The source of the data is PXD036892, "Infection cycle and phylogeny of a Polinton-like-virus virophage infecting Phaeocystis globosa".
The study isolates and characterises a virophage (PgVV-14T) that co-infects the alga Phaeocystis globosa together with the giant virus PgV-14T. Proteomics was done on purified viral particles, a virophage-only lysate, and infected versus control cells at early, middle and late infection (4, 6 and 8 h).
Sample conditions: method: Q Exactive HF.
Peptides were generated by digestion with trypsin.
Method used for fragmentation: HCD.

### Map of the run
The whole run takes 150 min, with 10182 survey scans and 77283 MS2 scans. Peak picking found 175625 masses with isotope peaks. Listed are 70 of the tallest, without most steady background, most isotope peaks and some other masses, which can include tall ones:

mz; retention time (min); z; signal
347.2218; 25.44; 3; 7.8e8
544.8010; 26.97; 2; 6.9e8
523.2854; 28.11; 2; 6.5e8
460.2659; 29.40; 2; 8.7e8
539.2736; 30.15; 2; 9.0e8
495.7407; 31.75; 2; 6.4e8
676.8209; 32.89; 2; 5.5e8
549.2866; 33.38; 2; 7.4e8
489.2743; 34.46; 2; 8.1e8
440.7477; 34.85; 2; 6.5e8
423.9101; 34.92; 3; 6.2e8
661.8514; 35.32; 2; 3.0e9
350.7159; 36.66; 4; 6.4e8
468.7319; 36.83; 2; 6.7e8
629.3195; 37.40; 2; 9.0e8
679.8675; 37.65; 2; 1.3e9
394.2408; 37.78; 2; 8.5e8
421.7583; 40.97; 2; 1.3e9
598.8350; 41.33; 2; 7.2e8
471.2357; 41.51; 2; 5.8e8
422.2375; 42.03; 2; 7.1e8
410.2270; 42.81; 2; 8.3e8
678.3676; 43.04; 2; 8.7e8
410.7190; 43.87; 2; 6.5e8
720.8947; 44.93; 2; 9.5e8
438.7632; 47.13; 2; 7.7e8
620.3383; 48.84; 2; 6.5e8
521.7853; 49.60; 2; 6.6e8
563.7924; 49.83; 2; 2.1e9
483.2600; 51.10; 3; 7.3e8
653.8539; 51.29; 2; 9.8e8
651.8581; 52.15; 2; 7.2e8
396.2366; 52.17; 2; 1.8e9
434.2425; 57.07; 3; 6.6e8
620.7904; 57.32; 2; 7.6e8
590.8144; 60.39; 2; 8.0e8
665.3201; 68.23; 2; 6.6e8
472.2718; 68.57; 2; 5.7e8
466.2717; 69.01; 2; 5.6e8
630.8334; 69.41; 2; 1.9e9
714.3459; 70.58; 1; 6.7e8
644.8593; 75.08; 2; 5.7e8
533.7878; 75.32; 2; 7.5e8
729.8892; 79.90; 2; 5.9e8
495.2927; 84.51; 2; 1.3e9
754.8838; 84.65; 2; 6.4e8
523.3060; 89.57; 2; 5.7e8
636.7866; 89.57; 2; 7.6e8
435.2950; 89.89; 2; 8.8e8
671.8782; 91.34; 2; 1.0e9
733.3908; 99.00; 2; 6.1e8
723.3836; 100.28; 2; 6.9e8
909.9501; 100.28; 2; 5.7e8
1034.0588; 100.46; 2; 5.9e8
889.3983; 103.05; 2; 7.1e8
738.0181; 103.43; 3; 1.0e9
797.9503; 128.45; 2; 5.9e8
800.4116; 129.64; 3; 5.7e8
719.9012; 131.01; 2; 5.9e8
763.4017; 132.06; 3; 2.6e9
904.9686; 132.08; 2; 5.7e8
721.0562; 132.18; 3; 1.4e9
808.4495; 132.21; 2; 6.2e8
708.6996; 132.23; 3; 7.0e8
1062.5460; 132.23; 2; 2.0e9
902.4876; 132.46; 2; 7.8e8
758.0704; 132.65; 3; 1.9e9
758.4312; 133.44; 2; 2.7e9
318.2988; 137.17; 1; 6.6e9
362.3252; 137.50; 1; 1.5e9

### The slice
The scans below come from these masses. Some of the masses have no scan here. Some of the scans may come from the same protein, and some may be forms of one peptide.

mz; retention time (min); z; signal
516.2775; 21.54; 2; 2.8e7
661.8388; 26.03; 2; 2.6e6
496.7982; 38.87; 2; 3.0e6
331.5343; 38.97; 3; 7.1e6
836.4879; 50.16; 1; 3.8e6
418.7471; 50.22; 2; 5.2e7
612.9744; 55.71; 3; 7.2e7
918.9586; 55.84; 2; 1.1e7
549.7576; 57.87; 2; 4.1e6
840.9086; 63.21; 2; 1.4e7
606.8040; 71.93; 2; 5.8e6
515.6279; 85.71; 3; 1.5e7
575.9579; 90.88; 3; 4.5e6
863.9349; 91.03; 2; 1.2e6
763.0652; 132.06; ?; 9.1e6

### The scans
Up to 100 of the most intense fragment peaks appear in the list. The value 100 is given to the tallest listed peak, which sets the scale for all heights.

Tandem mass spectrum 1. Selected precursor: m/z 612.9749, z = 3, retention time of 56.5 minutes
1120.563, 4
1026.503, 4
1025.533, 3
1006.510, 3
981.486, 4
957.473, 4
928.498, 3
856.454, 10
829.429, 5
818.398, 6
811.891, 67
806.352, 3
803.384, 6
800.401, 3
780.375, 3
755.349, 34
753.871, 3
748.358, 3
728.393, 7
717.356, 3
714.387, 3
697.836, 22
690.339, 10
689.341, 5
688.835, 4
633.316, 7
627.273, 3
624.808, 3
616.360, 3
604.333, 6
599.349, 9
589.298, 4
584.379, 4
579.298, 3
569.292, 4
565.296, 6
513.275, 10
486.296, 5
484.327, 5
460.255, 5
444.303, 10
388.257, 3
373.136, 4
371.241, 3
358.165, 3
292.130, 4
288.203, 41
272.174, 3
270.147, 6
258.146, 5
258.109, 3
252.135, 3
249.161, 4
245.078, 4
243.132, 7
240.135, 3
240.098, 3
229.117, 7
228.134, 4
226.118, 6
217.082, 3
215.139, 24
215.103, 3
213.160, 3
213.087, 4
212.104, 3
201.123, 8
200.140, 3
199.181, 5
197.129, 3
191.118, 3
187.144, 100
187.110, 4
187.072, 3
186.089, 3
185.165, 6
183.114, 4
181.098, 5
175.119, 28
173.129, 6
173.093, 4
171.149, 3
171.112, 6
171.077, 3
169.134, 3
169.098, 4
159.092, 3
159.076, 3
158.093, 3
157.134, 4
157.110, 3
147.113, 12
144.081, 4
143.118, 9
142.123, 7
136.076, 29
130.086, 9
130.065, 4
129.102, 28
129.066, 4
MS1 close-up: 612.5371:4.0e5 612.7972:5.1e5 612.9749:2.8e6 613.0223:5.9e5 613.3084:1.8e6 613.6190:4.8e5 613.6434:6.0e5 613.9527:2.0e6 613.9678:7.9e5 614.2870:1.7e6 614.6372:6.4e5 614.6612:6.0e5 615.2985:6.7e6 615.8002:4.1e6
Peak annotations: none made
Best match: no confident match

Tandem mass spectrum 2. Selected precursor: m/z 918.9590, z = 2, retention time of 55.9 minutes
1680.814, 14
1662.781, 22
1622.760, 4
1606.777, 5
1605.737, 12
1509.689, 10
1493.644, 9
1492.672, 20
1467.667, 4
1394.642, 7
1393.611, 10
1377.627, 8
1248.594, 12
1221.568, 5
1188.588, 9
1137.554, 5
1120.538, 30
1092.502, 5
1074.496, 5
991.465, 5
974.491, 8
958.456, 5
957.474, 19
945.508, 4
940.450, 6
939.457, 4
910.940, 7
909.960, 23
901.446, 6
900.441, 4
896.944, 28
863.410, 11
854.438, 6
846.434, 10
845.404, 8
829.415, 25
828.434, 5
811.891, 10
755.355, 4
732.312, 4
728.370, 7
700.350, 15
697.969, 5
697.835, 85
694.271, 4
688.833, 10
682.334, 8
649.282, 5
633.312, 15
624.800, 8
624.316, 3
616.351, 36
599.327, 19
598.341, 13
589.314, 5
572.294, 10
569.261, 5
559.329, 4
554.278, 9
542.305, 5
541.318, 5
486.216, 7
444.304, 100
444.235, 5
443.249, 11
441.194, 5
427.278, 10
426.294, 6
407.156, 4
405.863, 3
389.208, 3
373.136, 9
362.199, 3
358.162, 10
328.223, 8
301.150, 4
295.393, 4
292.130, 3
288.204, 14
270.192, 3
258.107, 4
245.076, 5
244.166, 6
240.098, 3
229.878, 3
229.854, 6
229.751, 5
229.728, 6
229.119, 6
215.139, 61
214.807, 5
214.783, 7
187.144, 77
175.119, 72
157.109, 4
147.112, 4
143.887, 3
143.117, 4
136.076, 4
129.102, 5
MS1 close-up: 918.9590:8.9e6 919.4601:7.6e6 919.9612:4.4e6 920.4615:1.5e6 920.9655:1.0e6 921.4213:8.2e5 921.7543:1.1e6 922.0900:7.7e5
Peak annotations:
175.12  y(1) +R
444.30  y(3) +LR
559.33  y(4) +D
616.35  y(5) +G
846.43  y(7) +TE
974.49  y(8) +Q
1137.55  y(9) +Y
633.31  y(10)^2+ +Q
697.84  y(11)^2+ +E
1509.69  y(12) +D
755.36  y(12)^2+
1622.76  y(13) +I
811.89  y(13)^2+
215.14  b(2) +TI
328.22  b(3) +I
443.25  b(4) +D
572.29  b(5) +E
700.35  b(6) +Q
863.41  b(7) +Y
991.47  b(8) +Q
1092.50  b(9) +T
1221.57  b(10) +E
1393.61  b(12) +GD
1662.78  b(14) +LR
157.11  y(1)-H2O
426.29  y(3)-H2O
427.28  y(3)-NH3
541.32  y(4)-H2O
542.31  y(4)-NH3
598.34  y(5)-H2O
599.33  y(5)-NH3
728.37  y(6)-NH3
828.43  y(7)-H2O
829.42  y(7)-NH3
957.47  y(8)-NH3
1120.54  y(9)-NH3
1248.59  y(10)-NH3
624.32  y(10)-H2O^2+
624.80  y(10)-NH3^2+
1377.63  y(11)-NH3
688.83  y(11)-H2O^2+
1492.67  y(12)-NH3
1605.74  y(13)-NH3
554.28  b(5)-H2O
682.33  b(6)-H2O
845.40  b(7)-H2O
1074.50  b(9)-H2O
187.14  a(2)
909.96  precursor-H2O^2+
229.12  int ID
240.10  int EQ-H2O
245.08  int DE
258.11  int EQ
270.19  int LR
292.13  int QY
358.16  int IDE
373.14  int DEQ
486.22  int IDEQ
136.08  imm(Y)
Best match: TIIDEQYQTEGDLRR
Match confidence: confident
Protein: Ribosomal protein S13 (rps13, G9FI79, Phaeocystis antarctica)

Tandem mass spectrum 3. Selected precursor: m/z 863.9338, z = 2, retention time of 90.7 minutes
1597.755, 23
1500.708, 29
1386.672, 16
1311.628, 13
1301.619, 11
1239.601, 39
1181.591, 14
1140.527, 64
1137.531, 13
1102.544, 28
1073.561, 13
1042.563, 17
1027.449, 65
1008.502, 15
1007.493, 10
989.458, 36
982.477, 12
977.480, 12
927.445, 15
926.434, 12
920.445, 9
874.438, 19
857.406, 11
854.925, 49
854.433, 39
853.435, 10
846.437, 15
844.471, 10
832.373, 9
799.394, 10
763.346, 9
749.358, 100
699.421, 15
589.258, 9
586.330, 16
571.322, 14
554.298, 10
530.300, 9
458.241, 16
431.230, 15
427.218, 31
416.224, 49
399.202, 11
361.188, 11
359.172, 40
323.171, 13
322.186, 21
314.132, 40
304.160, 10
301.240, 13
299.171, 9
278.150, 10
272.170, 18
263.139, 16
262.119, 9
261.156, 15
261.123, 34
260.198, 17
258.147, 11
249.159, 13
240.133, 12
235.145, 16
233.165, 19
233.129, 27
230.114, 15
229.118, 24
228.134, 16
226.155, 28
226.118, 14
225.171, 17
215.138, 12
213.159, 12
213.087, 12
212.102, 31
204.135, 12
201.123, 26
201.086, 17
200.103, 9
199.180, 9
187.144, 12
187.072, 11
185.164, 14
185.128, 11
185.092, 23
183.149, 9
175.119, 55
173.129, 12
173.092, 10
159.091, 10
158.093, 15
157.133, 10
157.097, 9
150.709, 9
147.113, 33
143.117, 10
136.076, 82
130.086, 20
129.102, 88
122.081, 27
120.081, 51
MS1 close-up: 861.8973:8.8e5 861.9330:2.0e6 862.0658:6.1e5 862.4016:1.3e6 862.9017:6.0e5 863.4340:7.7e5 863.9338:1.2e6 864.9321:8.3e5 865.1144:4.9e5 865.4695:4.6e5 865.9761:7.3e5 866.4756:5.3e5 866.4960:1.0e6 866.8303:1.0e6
Peak annotations:
175.12  y(1) +R
416.22  y(4) +PSG
749.36  y(7) +GFE
1027.45  y(9) +YD
1140.53  y(10) +L
1239.60  y(11) +V
1386.67  y(12) +F
1500.71  y(13) +N
1597.76  y(14) +P
799.39  y(14)^2+
226.16  b(2) +KP
586.33  b(5) +NFV
699.42  b(6) +L
1181.59  b(10)
158.09  y(1)-NH3
399.20  y(4)-NH3
322.19  b(3)-H2O
323.17  b(3)-NH3
844.47  b(7)-H2O
854.43  precursor-H2O^2+
854.93  precursor-NH3^2+
314.13  int EPS
359.17  int PNF
361.19  int NFV
458.24  int PNFV
571.32  int PNFVL
120.08  imm(F)
136.08  imm(Y)
Best match: KPNFVLYDGFEPSGR isolated at M+1
Match confidence: confident
Protein: tyrosine--tRNA ligase (PANT1444_LOCUS7241, A0A7S0EEZ0, Phaeocystis antarctica)

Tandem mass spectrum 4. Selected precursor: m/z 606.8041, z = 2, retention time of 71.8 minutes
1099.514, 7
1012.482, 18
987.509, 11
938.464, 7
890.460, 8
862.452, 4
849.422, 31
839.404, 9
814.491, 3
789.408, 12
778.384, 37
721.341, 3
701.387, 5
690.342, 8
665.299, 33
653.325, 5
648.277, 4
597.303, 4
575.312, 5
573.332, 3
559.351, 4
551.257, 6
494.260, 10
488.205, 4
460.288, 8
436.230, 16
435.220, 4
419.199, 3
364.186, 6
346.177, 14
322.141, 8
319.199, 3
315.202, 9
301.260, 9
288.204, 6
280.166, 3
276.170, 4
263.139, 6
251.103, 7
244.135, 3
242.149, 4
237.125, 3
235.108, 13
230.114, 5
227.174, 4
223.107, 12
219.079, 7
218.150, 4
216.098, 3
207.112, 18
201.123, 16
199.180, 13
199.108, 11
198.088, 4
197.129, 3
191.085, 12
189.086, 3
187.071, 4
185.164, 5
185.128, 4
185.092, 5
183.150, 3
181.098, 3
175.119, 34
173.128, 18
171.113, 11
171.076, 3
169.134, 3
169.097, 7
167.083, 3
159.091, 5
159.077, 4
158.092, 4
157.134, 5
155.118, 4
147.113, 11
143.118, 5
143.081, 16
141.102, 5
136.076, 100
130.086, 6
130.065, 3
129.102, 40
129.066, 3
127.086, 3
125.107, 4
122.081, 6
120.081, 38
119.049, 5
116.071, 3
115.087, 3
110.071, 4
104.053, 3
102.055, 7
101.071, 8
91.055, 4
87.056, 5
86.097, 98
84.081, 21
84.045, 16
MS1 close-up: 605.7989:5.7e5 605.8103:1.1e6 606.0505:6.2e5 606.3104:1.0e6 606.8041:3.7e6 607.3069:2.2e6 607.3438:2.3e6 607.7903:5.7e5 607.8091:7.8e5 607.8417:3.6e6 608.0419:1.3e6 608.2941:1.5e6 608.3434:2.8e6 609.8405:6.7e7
Peak annotations:
175.12  y(1) +R
436.23  y(3) +NF
551.26  y(4) +D
665.30  y(5) +N
778.38  y(6) +L
849.42  y(7) +A
1012.48  y(8) +Y
1099.51  y(9) +S
201.12  b(2) +LS
364.19  b(3) +Y
435.22  b(4) +A
158.09  y(1)-NH3
419.20  y(3)-NH3
648.28  y(5)-NH3
346.18  b(3)-H2O
173.13  a(2)
157.13  int AL-CO
185.13  int AL
207.11  int YA-CO
223.11  int SY-CO
235.11  int YA
251.10  int SY
322.14  int SYA
86.10  imm(L/I)
87.06  imm(N)
120.08  imm(F)
136.08  imm(Y)
Best match: LSYALNDNFR
Match confidence: confident
Protein: RCC1-like domain-containing protein (PANT1444_LOCUS11760, A0A7S0HK71, Phaeocystis antarctica)

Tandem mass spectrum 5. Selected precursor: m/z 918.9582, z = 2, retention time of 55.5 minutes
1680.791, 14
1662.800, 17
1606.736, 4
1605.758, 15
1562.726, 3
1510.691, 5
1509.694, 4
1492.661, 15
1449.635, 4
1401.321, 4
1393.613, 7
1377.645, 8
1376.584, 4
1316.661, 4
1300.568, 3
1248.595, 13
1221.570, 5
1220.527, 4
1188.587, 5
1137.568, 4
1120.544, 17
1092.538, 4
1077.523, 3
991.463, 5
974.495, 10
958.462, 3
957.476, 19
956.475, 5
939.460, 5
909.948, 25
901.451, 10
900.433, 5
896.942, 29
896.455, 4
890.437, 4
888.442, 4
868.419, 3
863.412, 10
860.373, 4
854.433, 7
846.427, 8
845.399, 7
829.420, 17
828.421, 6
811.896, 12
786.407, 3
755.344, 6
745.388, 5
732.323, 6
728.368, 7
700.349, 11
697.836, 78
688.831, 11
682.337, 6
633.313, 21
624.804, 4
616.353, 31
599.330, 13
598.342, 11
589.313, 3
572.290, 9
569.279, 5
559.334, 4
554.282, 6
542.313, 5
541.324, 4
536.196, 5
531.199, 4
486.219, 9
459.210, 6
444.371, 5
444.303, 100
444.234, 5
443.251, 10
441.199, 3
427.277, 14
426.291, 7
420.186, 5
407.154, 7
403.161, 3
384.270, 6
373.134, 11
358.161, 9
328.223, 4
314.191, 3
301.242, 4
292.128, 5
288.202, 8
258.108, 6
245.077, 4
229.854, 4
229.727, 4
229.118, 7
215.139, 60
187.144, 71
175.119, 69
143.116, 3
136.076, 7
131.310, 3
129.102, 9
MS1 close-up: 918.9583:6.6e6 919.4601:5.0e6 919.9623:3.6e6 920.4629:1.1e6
The same precursor as scan 2 and at about the same time. Shared peaks include that scan's y(7), y(8), y(9), y(10)^2+, y(11)^2+, y(12), y(12)^2+ and y(13)^2+.
Peak annotations:
175.12  y(1) +R
444.30  y(3) +LR
559.33  y(4) +D
616.35  y(5) +G
745.39  y(6) +E
846.43  y(7) +T
974.50  y(8) +Q
1137.57  y(9) +Y
569.28  y(9)^2+
633.31  y(10)^2+ +Q
697.84  y(11)^2+ +E
1509.69  y(12) +D
755.34  y(12)^2+
811.90  y(13)^2+ +I
868.42  y(14)^2+ +I
215.14  b(2) +TI
328.22  b(3) +I
443.25  b(4) +D
572.29  b(5) +E
700.35  b(6) +Q
863.41  b(7) +Y
991.46  b(8) +Q
1092.54  b(9) +T
1221.57  b(10) +E
1393.61  b(12) +GD
1662.80  b(14) +LR
314.19  y(2)-NH3
426.29  y(3)-H2O
427.28  y(3)-NH3
541.32  y(4)-H2O
542.31  y(4)-NH3
598.34  y(5)-H2O
599.33  y(5)-NH3
728.37  y(6)-NH3
828.42  y(7)-H2O
829.42  y(7)-NH3
956.48  y(8)-H2O
957.48  y(8)-NH3
1120.54  y(9)-NH3
1248.60  y(10)-NH3
624.80  y(10)-NH3^2+
1377.65  y(11)-NH3
688.83  y(11)-H2O^2+
1492.66  y(12)-NH3
1605.76  y(13)-NH3
554.28  b(5)-H2O
682.34  b(6)-H2O
845.40  b(7)-H2O
1376.58  b(12)-NH3
187.14  a(2)
909.95  precursor-H2O^2+
229.12  int ID
245.08  int DE
258.11  int EQ
292.13  int QY
358.16  int IDE
373.13  int DEQ
420.19  int QYQ
486.22  int IDEQ
536.20  int DEQY
136.08  imm(Y)
1510.69  y(12) isotope
Best match: TIIDEQYQTEGDLRR
Match confidence: confident
Protein: Ribosomal protein S13 (rps13, G9FI79, Phaeocystis antarctica)

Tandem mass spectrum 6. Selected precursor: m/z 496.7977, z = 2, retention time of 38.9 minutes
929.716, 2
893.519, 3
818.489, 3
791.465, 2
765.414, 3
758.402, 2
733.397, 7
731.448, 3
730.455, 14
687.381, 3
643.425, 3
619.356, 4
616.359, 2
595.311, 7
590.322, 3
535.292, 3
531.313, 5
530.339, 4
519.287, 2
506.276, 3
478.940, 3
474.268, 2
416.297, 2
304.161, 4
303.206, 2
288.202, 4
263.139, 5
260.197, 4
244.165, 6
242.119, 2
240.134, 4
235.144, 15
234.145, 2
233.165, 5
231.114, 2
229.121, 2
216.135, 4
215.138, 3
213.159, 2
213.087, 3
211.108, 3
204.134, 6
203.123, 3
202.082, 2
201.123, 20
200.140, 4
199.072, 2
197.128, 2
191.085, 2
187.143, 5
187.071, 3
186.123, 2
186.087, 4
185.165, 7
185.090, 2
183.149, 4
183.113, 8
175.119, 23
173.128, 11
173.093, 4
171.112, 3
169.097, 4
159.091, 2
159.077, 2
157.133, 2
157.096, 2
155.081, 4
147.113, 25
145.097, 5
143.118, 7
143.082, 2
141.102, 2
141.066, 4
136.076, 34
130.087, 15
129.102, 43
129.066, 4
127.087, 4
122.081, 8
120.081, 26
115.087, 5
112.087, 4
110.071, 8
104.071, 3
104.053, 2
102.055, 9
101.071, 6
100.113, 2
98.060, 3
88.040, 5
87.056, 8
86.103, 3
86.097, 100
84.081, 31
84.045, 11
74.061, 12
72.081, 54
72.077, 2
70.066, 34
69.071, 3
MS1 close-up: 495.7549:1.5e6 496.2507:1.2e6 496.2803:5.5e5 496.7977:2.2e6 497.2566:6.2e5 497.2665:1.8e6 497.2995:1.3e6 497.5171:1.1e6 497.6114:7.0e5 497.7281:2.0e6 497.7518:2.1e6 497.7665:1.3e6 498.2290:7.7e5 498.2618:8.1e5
Peak annotations:
175.12  y(1) +R
416.30  y(3) +IK
530.34  y(4) +N
643.43  y(5) +L
730.46  y(6) +S
893.52  y(7) +Y
263.14  b(2) +VY
235.14  a(2)
72.08  imm(V)
84.08  imm(K-NH3)
86.10  imm(L/I)
87.06  imm(N)
112.09  imm(R-NH3)
136.08  imm(Y)
Best match: VYSLNIKR
Match confidence: likely
Lower-ranked matches: RVYSLNIK, unlikely
Another sequence also explains some of the peaks.
Protein: Ribosomal protein S13 (rps13, G9FI79, Phaeocystis antarctica), if the peptide is right

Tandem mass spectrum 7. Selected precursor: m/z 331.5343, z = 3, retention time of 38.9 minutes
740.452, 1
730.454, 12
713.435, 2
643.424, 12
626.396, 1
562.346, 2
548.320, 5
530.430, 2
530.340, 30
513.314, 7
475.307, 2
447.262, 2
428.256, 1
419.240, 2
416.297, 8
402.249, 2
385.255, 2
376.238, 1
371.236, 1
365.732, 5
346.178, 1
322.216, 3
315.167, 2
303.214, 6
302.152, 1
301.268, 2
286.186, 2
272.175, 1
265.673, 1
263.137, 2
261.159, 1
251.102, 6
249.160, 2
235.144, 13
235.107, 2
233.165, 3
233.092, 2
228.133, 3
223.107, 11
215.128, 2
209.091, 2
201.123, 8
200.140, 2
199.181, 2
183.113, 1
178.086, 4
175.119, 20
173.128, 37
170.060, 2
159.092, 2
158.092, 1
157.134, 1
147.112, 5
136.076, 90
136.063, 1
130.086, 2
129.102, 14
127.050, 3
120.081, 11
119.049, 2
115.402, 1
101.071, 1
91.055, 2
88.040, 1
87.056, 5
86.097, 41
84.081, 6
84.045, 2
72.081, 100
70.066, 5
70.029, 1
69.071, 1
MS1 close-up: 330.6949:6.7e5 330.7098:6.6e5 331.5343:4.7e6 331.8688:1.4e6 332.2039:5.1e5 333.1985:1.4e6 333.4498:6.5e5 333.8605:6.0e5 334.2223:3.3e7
Peak annotations:
175.12  y(1) +R
303.21  y(2) +K
416.30  y(3) +I
530.34  y(4) +N
265.67  y(4)^2+
643.42  y(5) +L
322.22  y(5)^2+
730.45  y(6) +S
365.73  y(6)^2+
447.26  y(7)^2+ +Y
263.14  b(2) +VY
158.09  y(1)-NH3
286.19  y(2)-NH3
200.14  y(3)-NH3^2+
513.31  y(4)-NH3
626.40  y(5)-NH3
713.44  y(6)-NH3
235.14  a(2)
173.13  int SL-CO
183.11  int SL-H2O
201.12  int SL
223.11  int YS-CO
228.13  int LN
233.09  int YS-H2O
251.10  int YS
315.17  int SLN
72.08  imm(V)
84.08  imm(K-NH3)
86.10  imm(L/I)
87.06  imm(N)
136.08  imm(Y)
Best match: VYSLNIKR
Match confidence: confident
Protein: Ribosomal protein S13 (rps13, G9FI79, Phaeocystis antarctica)

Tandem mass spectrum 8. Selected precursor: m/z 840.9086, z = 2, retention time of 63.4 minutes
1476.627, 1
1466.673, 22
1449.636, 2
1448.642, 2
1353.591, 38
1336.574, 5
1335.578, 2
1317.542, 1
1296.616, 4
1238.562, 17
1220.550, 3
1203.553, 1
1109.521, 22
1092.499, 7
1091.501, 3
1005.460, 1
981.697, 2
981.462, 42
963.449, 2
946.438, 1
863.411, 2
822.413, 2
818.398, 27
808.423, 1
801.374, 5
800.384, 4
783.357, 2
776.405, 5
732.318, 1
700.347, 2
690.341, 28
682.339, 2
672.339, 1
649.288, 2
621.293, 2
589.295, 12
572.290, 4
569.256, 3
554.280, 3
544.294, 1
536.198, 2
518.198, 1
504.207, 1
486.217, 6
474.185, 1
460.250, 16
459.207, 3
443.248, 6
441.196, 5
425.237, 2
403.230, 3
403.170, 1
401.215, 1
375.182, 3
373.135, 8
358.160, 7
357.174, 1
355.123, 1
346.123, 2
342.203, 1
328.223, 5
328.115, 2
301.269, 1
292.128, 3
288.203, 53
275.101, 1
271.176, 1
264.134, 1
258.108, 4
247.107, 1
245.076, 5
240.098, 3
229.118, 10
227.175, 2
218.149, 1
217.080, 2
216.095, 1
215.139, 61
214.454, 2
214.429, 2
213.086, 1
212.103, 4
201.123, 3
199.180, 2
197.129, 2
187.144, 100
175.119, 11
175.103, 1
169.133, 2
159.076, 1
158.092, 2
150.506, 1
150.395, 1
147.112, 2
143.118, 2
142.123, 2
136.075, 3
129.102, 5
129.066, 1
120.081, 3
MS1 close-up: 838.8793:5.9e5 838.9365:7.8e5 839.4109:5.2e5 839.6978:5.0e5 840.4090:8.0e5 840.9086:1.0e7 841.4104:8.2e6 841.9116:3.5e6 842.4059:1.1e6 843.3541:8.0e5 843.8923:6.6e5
Compared with scan 5, this peptide measures about 156.10 Da lighter. The peaks in common include scan 5's b(2), b(3), b(4), b(5), b(6), b(7) and y(1). Shifted by that mass: that scan's y(3) to 288.20 (y(2) here), y(4) to 403.23 (y(3) here), y(5) to 460.25 (y(4) here), y(6) to 589.30 (y(5) here), y(7) to 690.34 (y(6) here).
Peak annotations:
175.12  y(1) +R
288.20  y(2) +L
403.23  y(3) +D
460.25  y(4) +G
589.30  y(5) +E
690.34  y(6) +T
818.40  y(7) +Q
981.46  y(8) +Y
1109.52  y(9) +Q
1238.56  y(10) +E
1353.59  y(11) +D
1466.67  y(12) +I
215.14  b(2) +TI
328.22  b(3) +I
443.25  b(4) +D
572.29  b(5) +E
700.35  b(6) +Q
863.41  b(7) +Y
158.09  y(1)-NH3
271.18  y(2)-NH3
800.38  y(7)-H2O
801.37  y(7)-NH3
963.45  y(8)-H2O
1091.50  y(9)-H2O
1220.55  y(10)-H2O
1335.58  y(11)-H2O
1336.57  y(11)-NH3
1449.64  y(12)-NH3
197.13  b(2)-H2O
425.24  b(4)-H2O
554.28  b(5)-H2O
682.34  b(6)-H2O
1203.55  b(10)-H2O
187.14  a(2)
544.29  a(5)
199.18  int II-CO
201.12  int ID-CO
217.08  int DE-CO
227.18  int II
229.12  int ID
240.10  int EQ-H2O
245.08  int DE
258.11  int EQ
264.13  int QY-CO
292.13  int QY
342.20  int IID
355.12  int DEQ-H2O
358.16  int IDE
373.14  int DEQ
486.22  int IDEQ
536.20  int DEQY
136.08  imm(Y)
Best match: TIIDEQYQTEGDLR
Match confidence: confident
Protein: Ribosomal protein S13 (rps13, G9FI79, Phaeocystis antarctica)

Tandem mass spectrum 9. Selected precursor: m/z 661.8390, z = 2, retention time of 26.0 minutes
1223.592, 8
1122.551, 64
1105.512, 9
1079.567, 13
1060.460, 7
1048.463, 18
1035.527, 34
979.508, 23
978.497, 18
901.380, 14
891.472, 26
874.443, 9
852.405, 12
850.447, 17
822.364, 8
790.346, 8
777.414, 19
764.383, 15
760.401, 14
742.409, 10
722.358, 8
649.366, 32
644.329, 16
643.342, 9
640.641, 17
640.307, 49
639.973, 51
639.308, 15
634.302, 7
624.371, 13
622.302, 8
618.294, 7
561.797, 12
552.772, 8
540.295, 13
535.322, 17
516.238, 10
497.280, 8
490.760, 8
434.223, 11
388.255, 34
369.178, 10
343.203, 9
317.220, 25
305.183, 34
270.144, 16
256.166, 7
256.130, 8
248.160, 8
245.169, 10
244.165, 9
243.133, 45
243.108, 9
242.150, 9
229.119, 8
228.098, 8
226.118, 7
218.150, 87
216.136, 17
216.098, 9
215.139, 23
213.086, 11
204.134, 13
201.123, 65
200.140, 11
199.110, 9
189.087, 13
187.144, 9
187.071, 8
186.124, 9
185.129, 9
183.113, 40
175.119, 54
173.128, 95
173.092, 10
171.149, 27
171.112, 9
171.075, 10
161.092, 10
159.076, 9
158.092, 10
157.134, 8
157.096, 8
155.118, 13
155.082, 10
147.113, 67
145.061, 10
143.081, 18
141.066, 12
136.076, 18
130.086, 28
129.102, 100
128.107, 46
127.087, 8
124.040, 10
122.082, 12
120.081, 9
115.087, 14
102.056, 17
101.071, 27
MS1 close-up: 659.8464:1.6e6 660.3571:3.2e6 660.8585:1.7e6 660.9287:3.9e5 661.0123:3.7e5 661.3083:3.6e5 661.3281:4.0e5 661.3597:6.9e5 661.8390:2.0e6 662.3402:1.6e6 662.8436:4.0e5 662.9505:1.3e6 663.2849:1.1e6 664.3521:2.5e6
Peak annotations:
147.11  y(1) +K
218.15  y(2) +A
317.22  y(3) +V
388.26  y(4) +A
535.32  y(5) +F
649.37  y(6) +N
891.47  y(8) +NQ
978.50  y(9) +S
1035.53  y(10) +G
1122.55  y(11) +S
1223.59  y(12) +T
201.12  b(2) +VT
129.10  y(1)-H2O
130.09  y(1)-NH3
200.14  y(2)-H2O
760.40  y(7)-NH3
874.44  y(8)-NH3
552.77  y(11)-H2O^2+
183.11  b(2)-H2O
270.14  b(3)-H2O
173.13  a(2)
242.15  int AVA
101.07  imm(Q)
120.08  imm(F)
Best match: VTSGSNQNFAVAK
Match confidence: confident
Protein: RCC1-like domain-containing protein (PANT1444_LOCUS11760, A0A7S0HK71, Phaeocystis antarctica)

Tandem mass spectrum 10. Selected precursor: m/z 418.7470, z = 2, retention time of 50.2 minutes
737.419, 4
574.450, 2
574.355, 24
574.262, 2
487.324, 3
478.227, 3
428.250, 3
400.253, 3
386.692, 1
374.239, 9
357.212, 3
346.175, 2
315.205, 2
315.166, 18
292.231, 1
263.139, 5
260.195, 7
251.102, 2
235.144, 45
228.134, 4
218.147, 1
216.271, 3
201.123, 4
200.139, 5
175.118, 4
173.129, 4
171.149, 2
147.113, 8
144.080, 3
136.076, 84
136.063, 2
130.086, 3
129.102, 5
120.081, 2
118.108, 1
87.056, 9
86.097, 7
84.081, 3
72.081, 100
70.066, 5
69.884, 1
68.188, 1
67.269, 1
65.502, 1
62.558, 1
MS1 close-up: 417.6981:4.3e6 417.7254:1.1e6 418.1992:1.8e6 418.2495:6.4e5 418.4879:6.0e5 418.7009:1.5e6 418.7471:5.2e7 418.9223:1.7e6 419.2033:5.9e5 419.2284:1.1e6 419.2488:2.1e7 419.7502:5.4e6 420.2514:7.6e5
Relative to scan 7, this peptide measures about 156.10 Da lighter. Shared peaks include scan 7's b(2). Shifted by that mass: that scan's y(2) to 147.11 (y(1) here), y(3) to 260.20 (y(2) here), y(4) to 374.24 (y(3) here), y(5) to 487.32 (y(4) here), y(6) to 574.36 (y(5) here).
Peak annotations:
147.11  y(1) +K
260.20  y(2) +I
374.24  y(3) +N
487.32  y(4) +L
574.36  y(5) +S
737.42  y(6) +Y
263.14  b(2) +VY
129.10  y(1)-H2O
130.09  y(1)-NH3
357.21  y(3)-NH3
235.14  a(2)
173.13  int SL-CO
200.14  int LN-CO
201.12  int SL
228.13  int LN
251.10  int YS
315.17  int SLN
428.25  int SLNI
478.23  int YSLN
72.08  imm(V)
84.08  imm(K-NH3)
86.10  imm(L/I)
87.06  imm(N)
136.08  imm(Y)
Best match: VYSLNIK
Match confidence: confident
Protein: Ribosomal protein S13 (rps13, G9FI79, Phaeocystis antarctica)

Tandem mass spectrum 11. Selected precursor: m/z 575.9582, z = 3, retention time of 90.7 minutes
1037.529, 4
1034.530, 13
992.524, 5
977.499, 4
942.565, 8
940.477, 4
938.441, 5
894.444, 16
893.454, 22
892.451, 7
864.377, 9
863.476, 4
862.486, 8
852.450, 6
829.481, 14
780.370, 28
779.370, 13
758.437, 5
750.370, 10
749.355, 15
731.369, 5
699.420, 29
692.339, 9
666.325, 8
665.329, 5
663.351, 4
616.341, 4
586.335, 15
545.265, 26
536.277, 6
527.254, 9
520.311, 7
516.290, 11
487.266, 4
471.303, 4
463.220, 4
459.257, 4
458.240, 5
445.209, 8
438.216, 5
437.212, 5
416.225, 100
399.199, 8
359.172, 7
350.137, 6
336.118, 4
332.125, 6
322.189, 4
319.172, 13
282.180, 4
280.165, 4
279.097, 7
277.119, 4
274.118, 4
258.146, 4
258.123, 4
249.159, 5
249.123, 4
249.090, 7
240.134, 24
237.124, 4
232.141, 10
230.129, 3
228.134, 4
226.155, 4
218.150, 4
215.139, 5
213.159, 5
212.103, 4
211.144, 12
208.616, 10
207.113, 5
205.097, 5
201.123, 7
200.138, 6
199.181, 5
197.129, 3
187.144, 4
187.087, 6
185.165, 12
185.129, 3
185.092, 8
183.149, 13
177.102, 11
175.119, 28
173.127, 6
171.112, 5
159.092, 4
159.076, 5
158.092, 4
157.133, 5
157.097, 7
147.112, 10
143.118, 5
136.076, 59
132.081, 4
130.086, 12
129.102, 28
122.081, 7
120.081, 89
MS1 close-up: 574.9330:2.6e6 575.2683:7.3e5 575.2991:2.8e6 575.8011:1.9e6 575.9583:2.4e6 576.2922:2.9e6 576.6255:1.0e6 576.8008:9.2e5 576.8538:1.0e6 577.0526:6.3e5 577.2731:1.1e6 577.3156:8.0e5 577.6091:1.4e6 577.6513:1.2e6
Peak annotations:
175.12  y(1) +R
232.14  y(2) +G
319.17  y(3) +S
416.23  y(4) +P
208.62  y(4)^2+
545.27  y(5) +E
692.34  y(6) +F
749.36  y(7) +G
864.38  y(8) +D
226.16  b(2) +KP
487.27  b(4) +NF
586.34  b(5) +V
699.42  b(6) +L
862.49  b(7) +Y
977.50  b(8) +D
1034.53  b(9) +G
158.09  y(1)-NH3
399.20  y(4)-NH3
527.25  y(5)-H2O
322.19  b(3)-H2O
157.10  int PS-CO
177.10  int GF-CO
185.09  int PS
185.17  int VL-CO
205.10  int GF
212.10  int PN
213.16  int VL
249.12  int FE-CO
277.12  int FE
279.10  int YD
336.12  int YDG
359.17  int PNF
458.24  int PNFV
120.08  imm(F)
136.08  imm(Y)
Best match: KPNFVLYDGFEPSGR
Match confidence: confident
Protein: tyrosine--tRNA ligase (PANT1444_LOCUS7241, A0A7S0EEZ0, Phaeocystis antarctica)

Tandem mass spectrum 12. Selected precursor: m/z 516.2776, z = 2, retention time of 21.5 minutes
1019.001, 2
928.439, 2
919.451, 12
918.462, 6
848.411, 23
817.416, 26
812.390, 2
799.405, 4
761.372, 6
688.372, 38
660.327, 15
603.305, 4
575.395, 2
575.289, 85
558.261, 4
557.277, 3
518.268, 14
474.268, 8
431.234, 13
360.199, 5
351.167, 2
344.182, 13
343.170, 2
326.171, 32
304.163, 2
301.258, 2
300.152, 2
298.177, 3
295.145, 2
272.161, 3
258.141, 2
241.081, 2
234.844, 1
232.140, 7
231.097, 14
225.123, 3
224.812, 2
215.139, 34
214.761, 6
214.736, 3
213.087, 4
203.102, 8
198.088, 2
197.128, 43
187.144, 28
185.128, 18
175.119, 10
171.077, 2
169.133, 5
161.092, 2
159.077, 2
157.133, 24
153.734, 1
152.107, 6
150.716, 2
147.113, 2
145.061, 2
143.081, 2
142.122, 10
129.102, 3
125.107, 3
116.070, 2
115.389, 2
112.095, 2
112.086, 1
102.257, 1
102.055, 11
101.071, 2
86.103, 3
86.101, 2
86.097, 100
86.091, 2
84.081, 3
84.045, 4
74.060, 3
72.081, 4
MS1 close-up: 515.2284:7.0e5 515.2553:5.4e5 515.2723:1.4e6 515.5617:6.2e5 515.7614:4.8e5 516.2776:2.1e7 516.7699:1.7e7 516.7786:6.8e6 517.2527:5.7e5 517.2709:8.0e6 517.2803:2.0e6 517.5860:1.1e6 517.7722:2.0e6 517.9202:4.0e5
Peak annotations:
175.12  y(1) +R
232.14  y(2) +G
360.20  y(3) +Q
431.23  y(4) +A
518.27  y(5) +S
575.29  y(6) +G
688.37  y(7) +I
817.42  y(8) +E
918.46  y(9) +T
215.14  b(2) +LT
344.18  b(3) +E
343.17  y(3)-NH3
557.28  y(6)-H2O
558.26  y(6)-NH3
799.41  y(8)-H2O
197.13  b(2)-H2O
326.17  b(3)-H2O
187.14  a(2)
145.06  int GS
159.08  int SA
203.10  int TE-CO
213.09  int TE-H2O
231.10  int TE
74.06  imm(T)
84.05  imm(E-H2O)
86.10  imm(L/I)
101.07  imm(Q)
102.06  imm(E)
112.09  imm(R-NH3)
Best match: LTEIGSAQGR
Match confidence: confident
Protein: Ribosomal protein S13 (rps13, G9FI79, Phaeocystis antarctica)

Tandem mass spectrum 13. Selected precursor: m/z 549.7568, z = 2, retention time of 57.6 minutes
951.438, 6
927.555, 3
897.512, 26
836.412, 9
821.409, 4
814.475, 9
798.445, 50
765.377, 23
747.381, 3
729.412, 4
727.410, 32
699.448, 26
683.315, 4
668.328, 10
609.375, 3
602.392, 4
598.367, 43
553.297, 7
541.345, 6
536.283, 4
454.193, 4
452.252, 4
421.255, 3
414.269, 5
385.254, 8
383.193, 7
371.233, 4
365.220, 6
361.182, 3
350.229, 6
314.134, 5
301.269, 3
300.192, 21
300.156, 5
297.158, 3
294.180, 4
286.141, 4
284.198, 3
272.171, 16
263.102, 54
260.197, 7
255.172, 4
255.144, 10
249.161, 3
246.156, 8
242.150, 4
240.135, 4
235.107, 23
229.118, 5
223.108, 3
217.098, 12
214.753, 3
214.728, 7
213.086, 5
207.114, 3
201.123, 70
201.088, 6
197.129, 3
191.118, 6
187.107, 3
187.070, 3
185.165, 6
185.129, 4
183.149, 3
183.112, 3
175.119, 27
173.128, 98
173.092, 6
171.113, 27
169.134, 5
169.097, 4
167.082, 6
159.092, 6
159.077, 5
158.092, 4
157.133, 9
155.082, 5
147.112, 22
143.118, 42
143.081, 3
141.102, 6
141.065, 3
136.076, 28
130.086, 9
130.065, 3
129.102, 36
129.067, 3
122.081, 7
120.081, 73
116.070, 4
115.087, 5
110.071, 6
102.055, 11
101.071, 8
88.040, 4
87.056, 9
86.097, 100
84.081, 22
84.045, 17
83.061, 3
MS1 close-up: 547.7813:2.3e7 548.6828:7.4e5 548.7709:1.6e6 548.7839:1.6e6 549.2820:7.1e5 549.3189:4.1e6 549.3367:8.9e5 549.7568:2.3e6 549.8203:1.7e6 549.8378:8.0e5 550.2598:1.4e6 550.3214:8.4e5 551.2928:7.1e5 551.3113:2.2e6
Peak annotations:
147.11  y(1) +K
294.18  y(2) +F
365.22  y(3) +A
452.25  y(4) +S
553.30  y(5) +T
668.33  y(6) +D
765.38  y(7) +P
383.19  y(7)^2+
836.41  y(8) +A
951.44  y(9) +D
263.10  b(2) +FD
129.10  y(1)-H2O
130.09  y(1)-NH3
235.11  a(2)
314.13  int PDT
84.08  imm(K-NH3)
88.04  imm(D)
120.08  imm(F)
Best match: FDAPDTSAFK
Match confidence: confident
Protein: Uncharacterized protein (PANT1444_LOCUS7913, A0A7S0EIL9, Phaeocystis antarctica)

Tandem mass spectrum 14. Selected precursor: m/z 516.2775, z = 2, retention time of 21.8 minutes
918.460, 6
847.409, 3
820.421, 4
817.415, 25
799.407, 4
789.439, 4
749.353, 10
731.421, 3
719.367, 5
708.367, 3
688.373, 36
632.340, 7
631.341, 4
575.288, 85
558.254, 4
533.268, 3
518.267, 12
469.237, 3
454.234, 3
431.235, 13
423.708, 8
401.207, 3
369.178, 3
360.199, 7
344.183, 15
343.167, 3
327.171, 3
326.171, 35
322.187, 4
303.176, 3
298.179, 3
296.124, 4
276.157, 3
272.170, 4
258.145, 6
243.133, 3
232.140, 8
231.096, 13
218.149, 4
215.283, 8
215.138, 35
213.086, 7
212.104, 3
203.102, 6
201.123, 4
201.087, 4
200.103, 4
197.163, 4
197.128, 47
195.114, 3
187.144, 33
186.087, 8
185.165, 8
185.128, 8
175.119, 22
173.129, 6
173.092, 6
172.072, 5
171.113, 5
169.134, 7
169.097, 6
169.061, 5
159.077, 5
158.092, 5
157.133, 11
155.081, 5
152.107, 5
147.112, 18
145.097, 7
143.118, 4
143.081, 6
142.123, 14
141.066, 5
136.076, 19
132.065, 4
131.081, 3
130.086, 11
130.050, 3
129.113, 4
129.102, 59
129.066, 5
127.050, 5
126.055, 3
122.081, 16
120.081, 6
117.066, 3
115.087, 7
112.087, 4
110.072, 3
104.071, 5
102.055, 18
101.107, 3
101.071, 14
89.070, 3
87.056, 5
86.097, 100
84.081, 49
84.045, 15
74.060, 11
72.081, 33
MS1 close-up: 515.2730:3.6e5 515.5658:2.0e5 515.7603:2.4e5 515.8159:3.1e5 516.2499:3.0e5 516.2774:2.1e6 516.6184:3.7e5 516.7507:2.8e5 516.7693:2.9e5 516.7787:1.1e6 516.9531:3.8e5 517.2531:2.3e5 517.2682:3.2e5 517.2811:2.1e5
Same precursor as scan 12 and at about the same time. The peaks in common include that scan's y(2), y(3), y(4), y(5), y(6), y(7), y(8) and y(9).
Peak annotations:
175.12  y(1) +R
232.14  y(2) +G
360.20  y(3) +Q
431.24  y(4) +A
518.27  y(5) +S
575.29  y(6) +G
688.37  y(7) +I
817.42  y(8) +E
918.46  y(9) +T
215.14  b(2) +LT
344.18  b(3) +E
158.09  y(1)-NH3
799.41  y(8)-H2O
197.13  b(2)-H2O
326.17  b(3)-H2O
187.14  a(2)
131.08  int SA-CO
141.07  int SA-H2O
143.12  int IG-CO
159.08  int SA
171.11  int IG
186.09  int QG
200.10  int AQ
203.10  int TE-CO
213.09  int TE-H2O
231.10  int TE
243.13  int EI
258.15  int IGS
74.06  imm(T)
84.05  imm(E-H2O)
86.10  imm(L/I)
101.07  imm(Q)
102.06  imm(E)
112.09  imm(R-NH3)
129.11  imm(R)
Best match: LTEIGSAQGR
Match confidence: confident
Protein: Ribosomal protein S13 (rps13, G9FI79, Phaeocystis antarctica)

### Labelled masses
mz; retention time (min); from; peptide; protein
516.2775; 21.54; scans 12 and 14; LTEIGSAQGR; rps13
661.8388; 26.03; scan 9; VTSGSNQNFAVAK; RCC1-like domain-containing protein (A0A7S0HK71)
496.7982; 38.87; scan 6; VYSLNIKR (uncertain); rps13, if the peptide is right
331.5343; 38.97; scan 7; VYSLNIKR; rps13
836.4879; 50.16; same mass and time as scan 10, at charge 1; VYSLNIK; rps13
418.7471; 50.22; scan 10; VYSLNIK; rps13
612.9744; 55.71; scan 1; unknown; -
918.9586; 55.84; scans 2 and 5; TIIDEQYQTEGDLRR; rps13
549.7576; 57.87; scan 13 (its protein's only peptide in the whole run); FDAPDTSAFK; Uncharacterized protein (A0A7S0EIL9) (rests on one peptide)
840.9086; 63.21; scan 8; TIIDEQYQTEGDLR; rps13
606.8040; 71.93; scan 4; LSYALNDNFR; RCC1-like domain-containing protein (A0A7S0HK71)
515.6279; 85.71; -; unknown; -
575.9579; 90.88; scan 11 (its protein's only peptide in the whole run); KPNFVLYDGFEPSGR; tyrosine--tRNA ligase (A0A7S0EEZ0) (rests on one peptide)
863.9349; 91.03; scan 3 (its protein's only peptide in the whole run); KPNFVLYDGFEPSGR isolated at M+1; tyrosine--tRNA ligase (A0A7S0EEZ0) (rests on one peptide)
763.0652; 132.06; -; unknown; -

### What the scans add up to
- Scans 2, 5, 7, 8, 10, 12 and 14: 5 peptides of Ribosomal protein S13 (rps13, G9FI79, Phaeocystis antarctica). These scans cover residues 58-90 of its 124 residues. Scan 6 may belong here too.
- Scans 4 and 9: 2 peptides of RCC1-like domain-containing protein (PANT1444_LOCUS11760, A0A7S0HK71, Phaeocystis antarctica). These scans cover residues 396-405 and 555-567 of its 625 residues.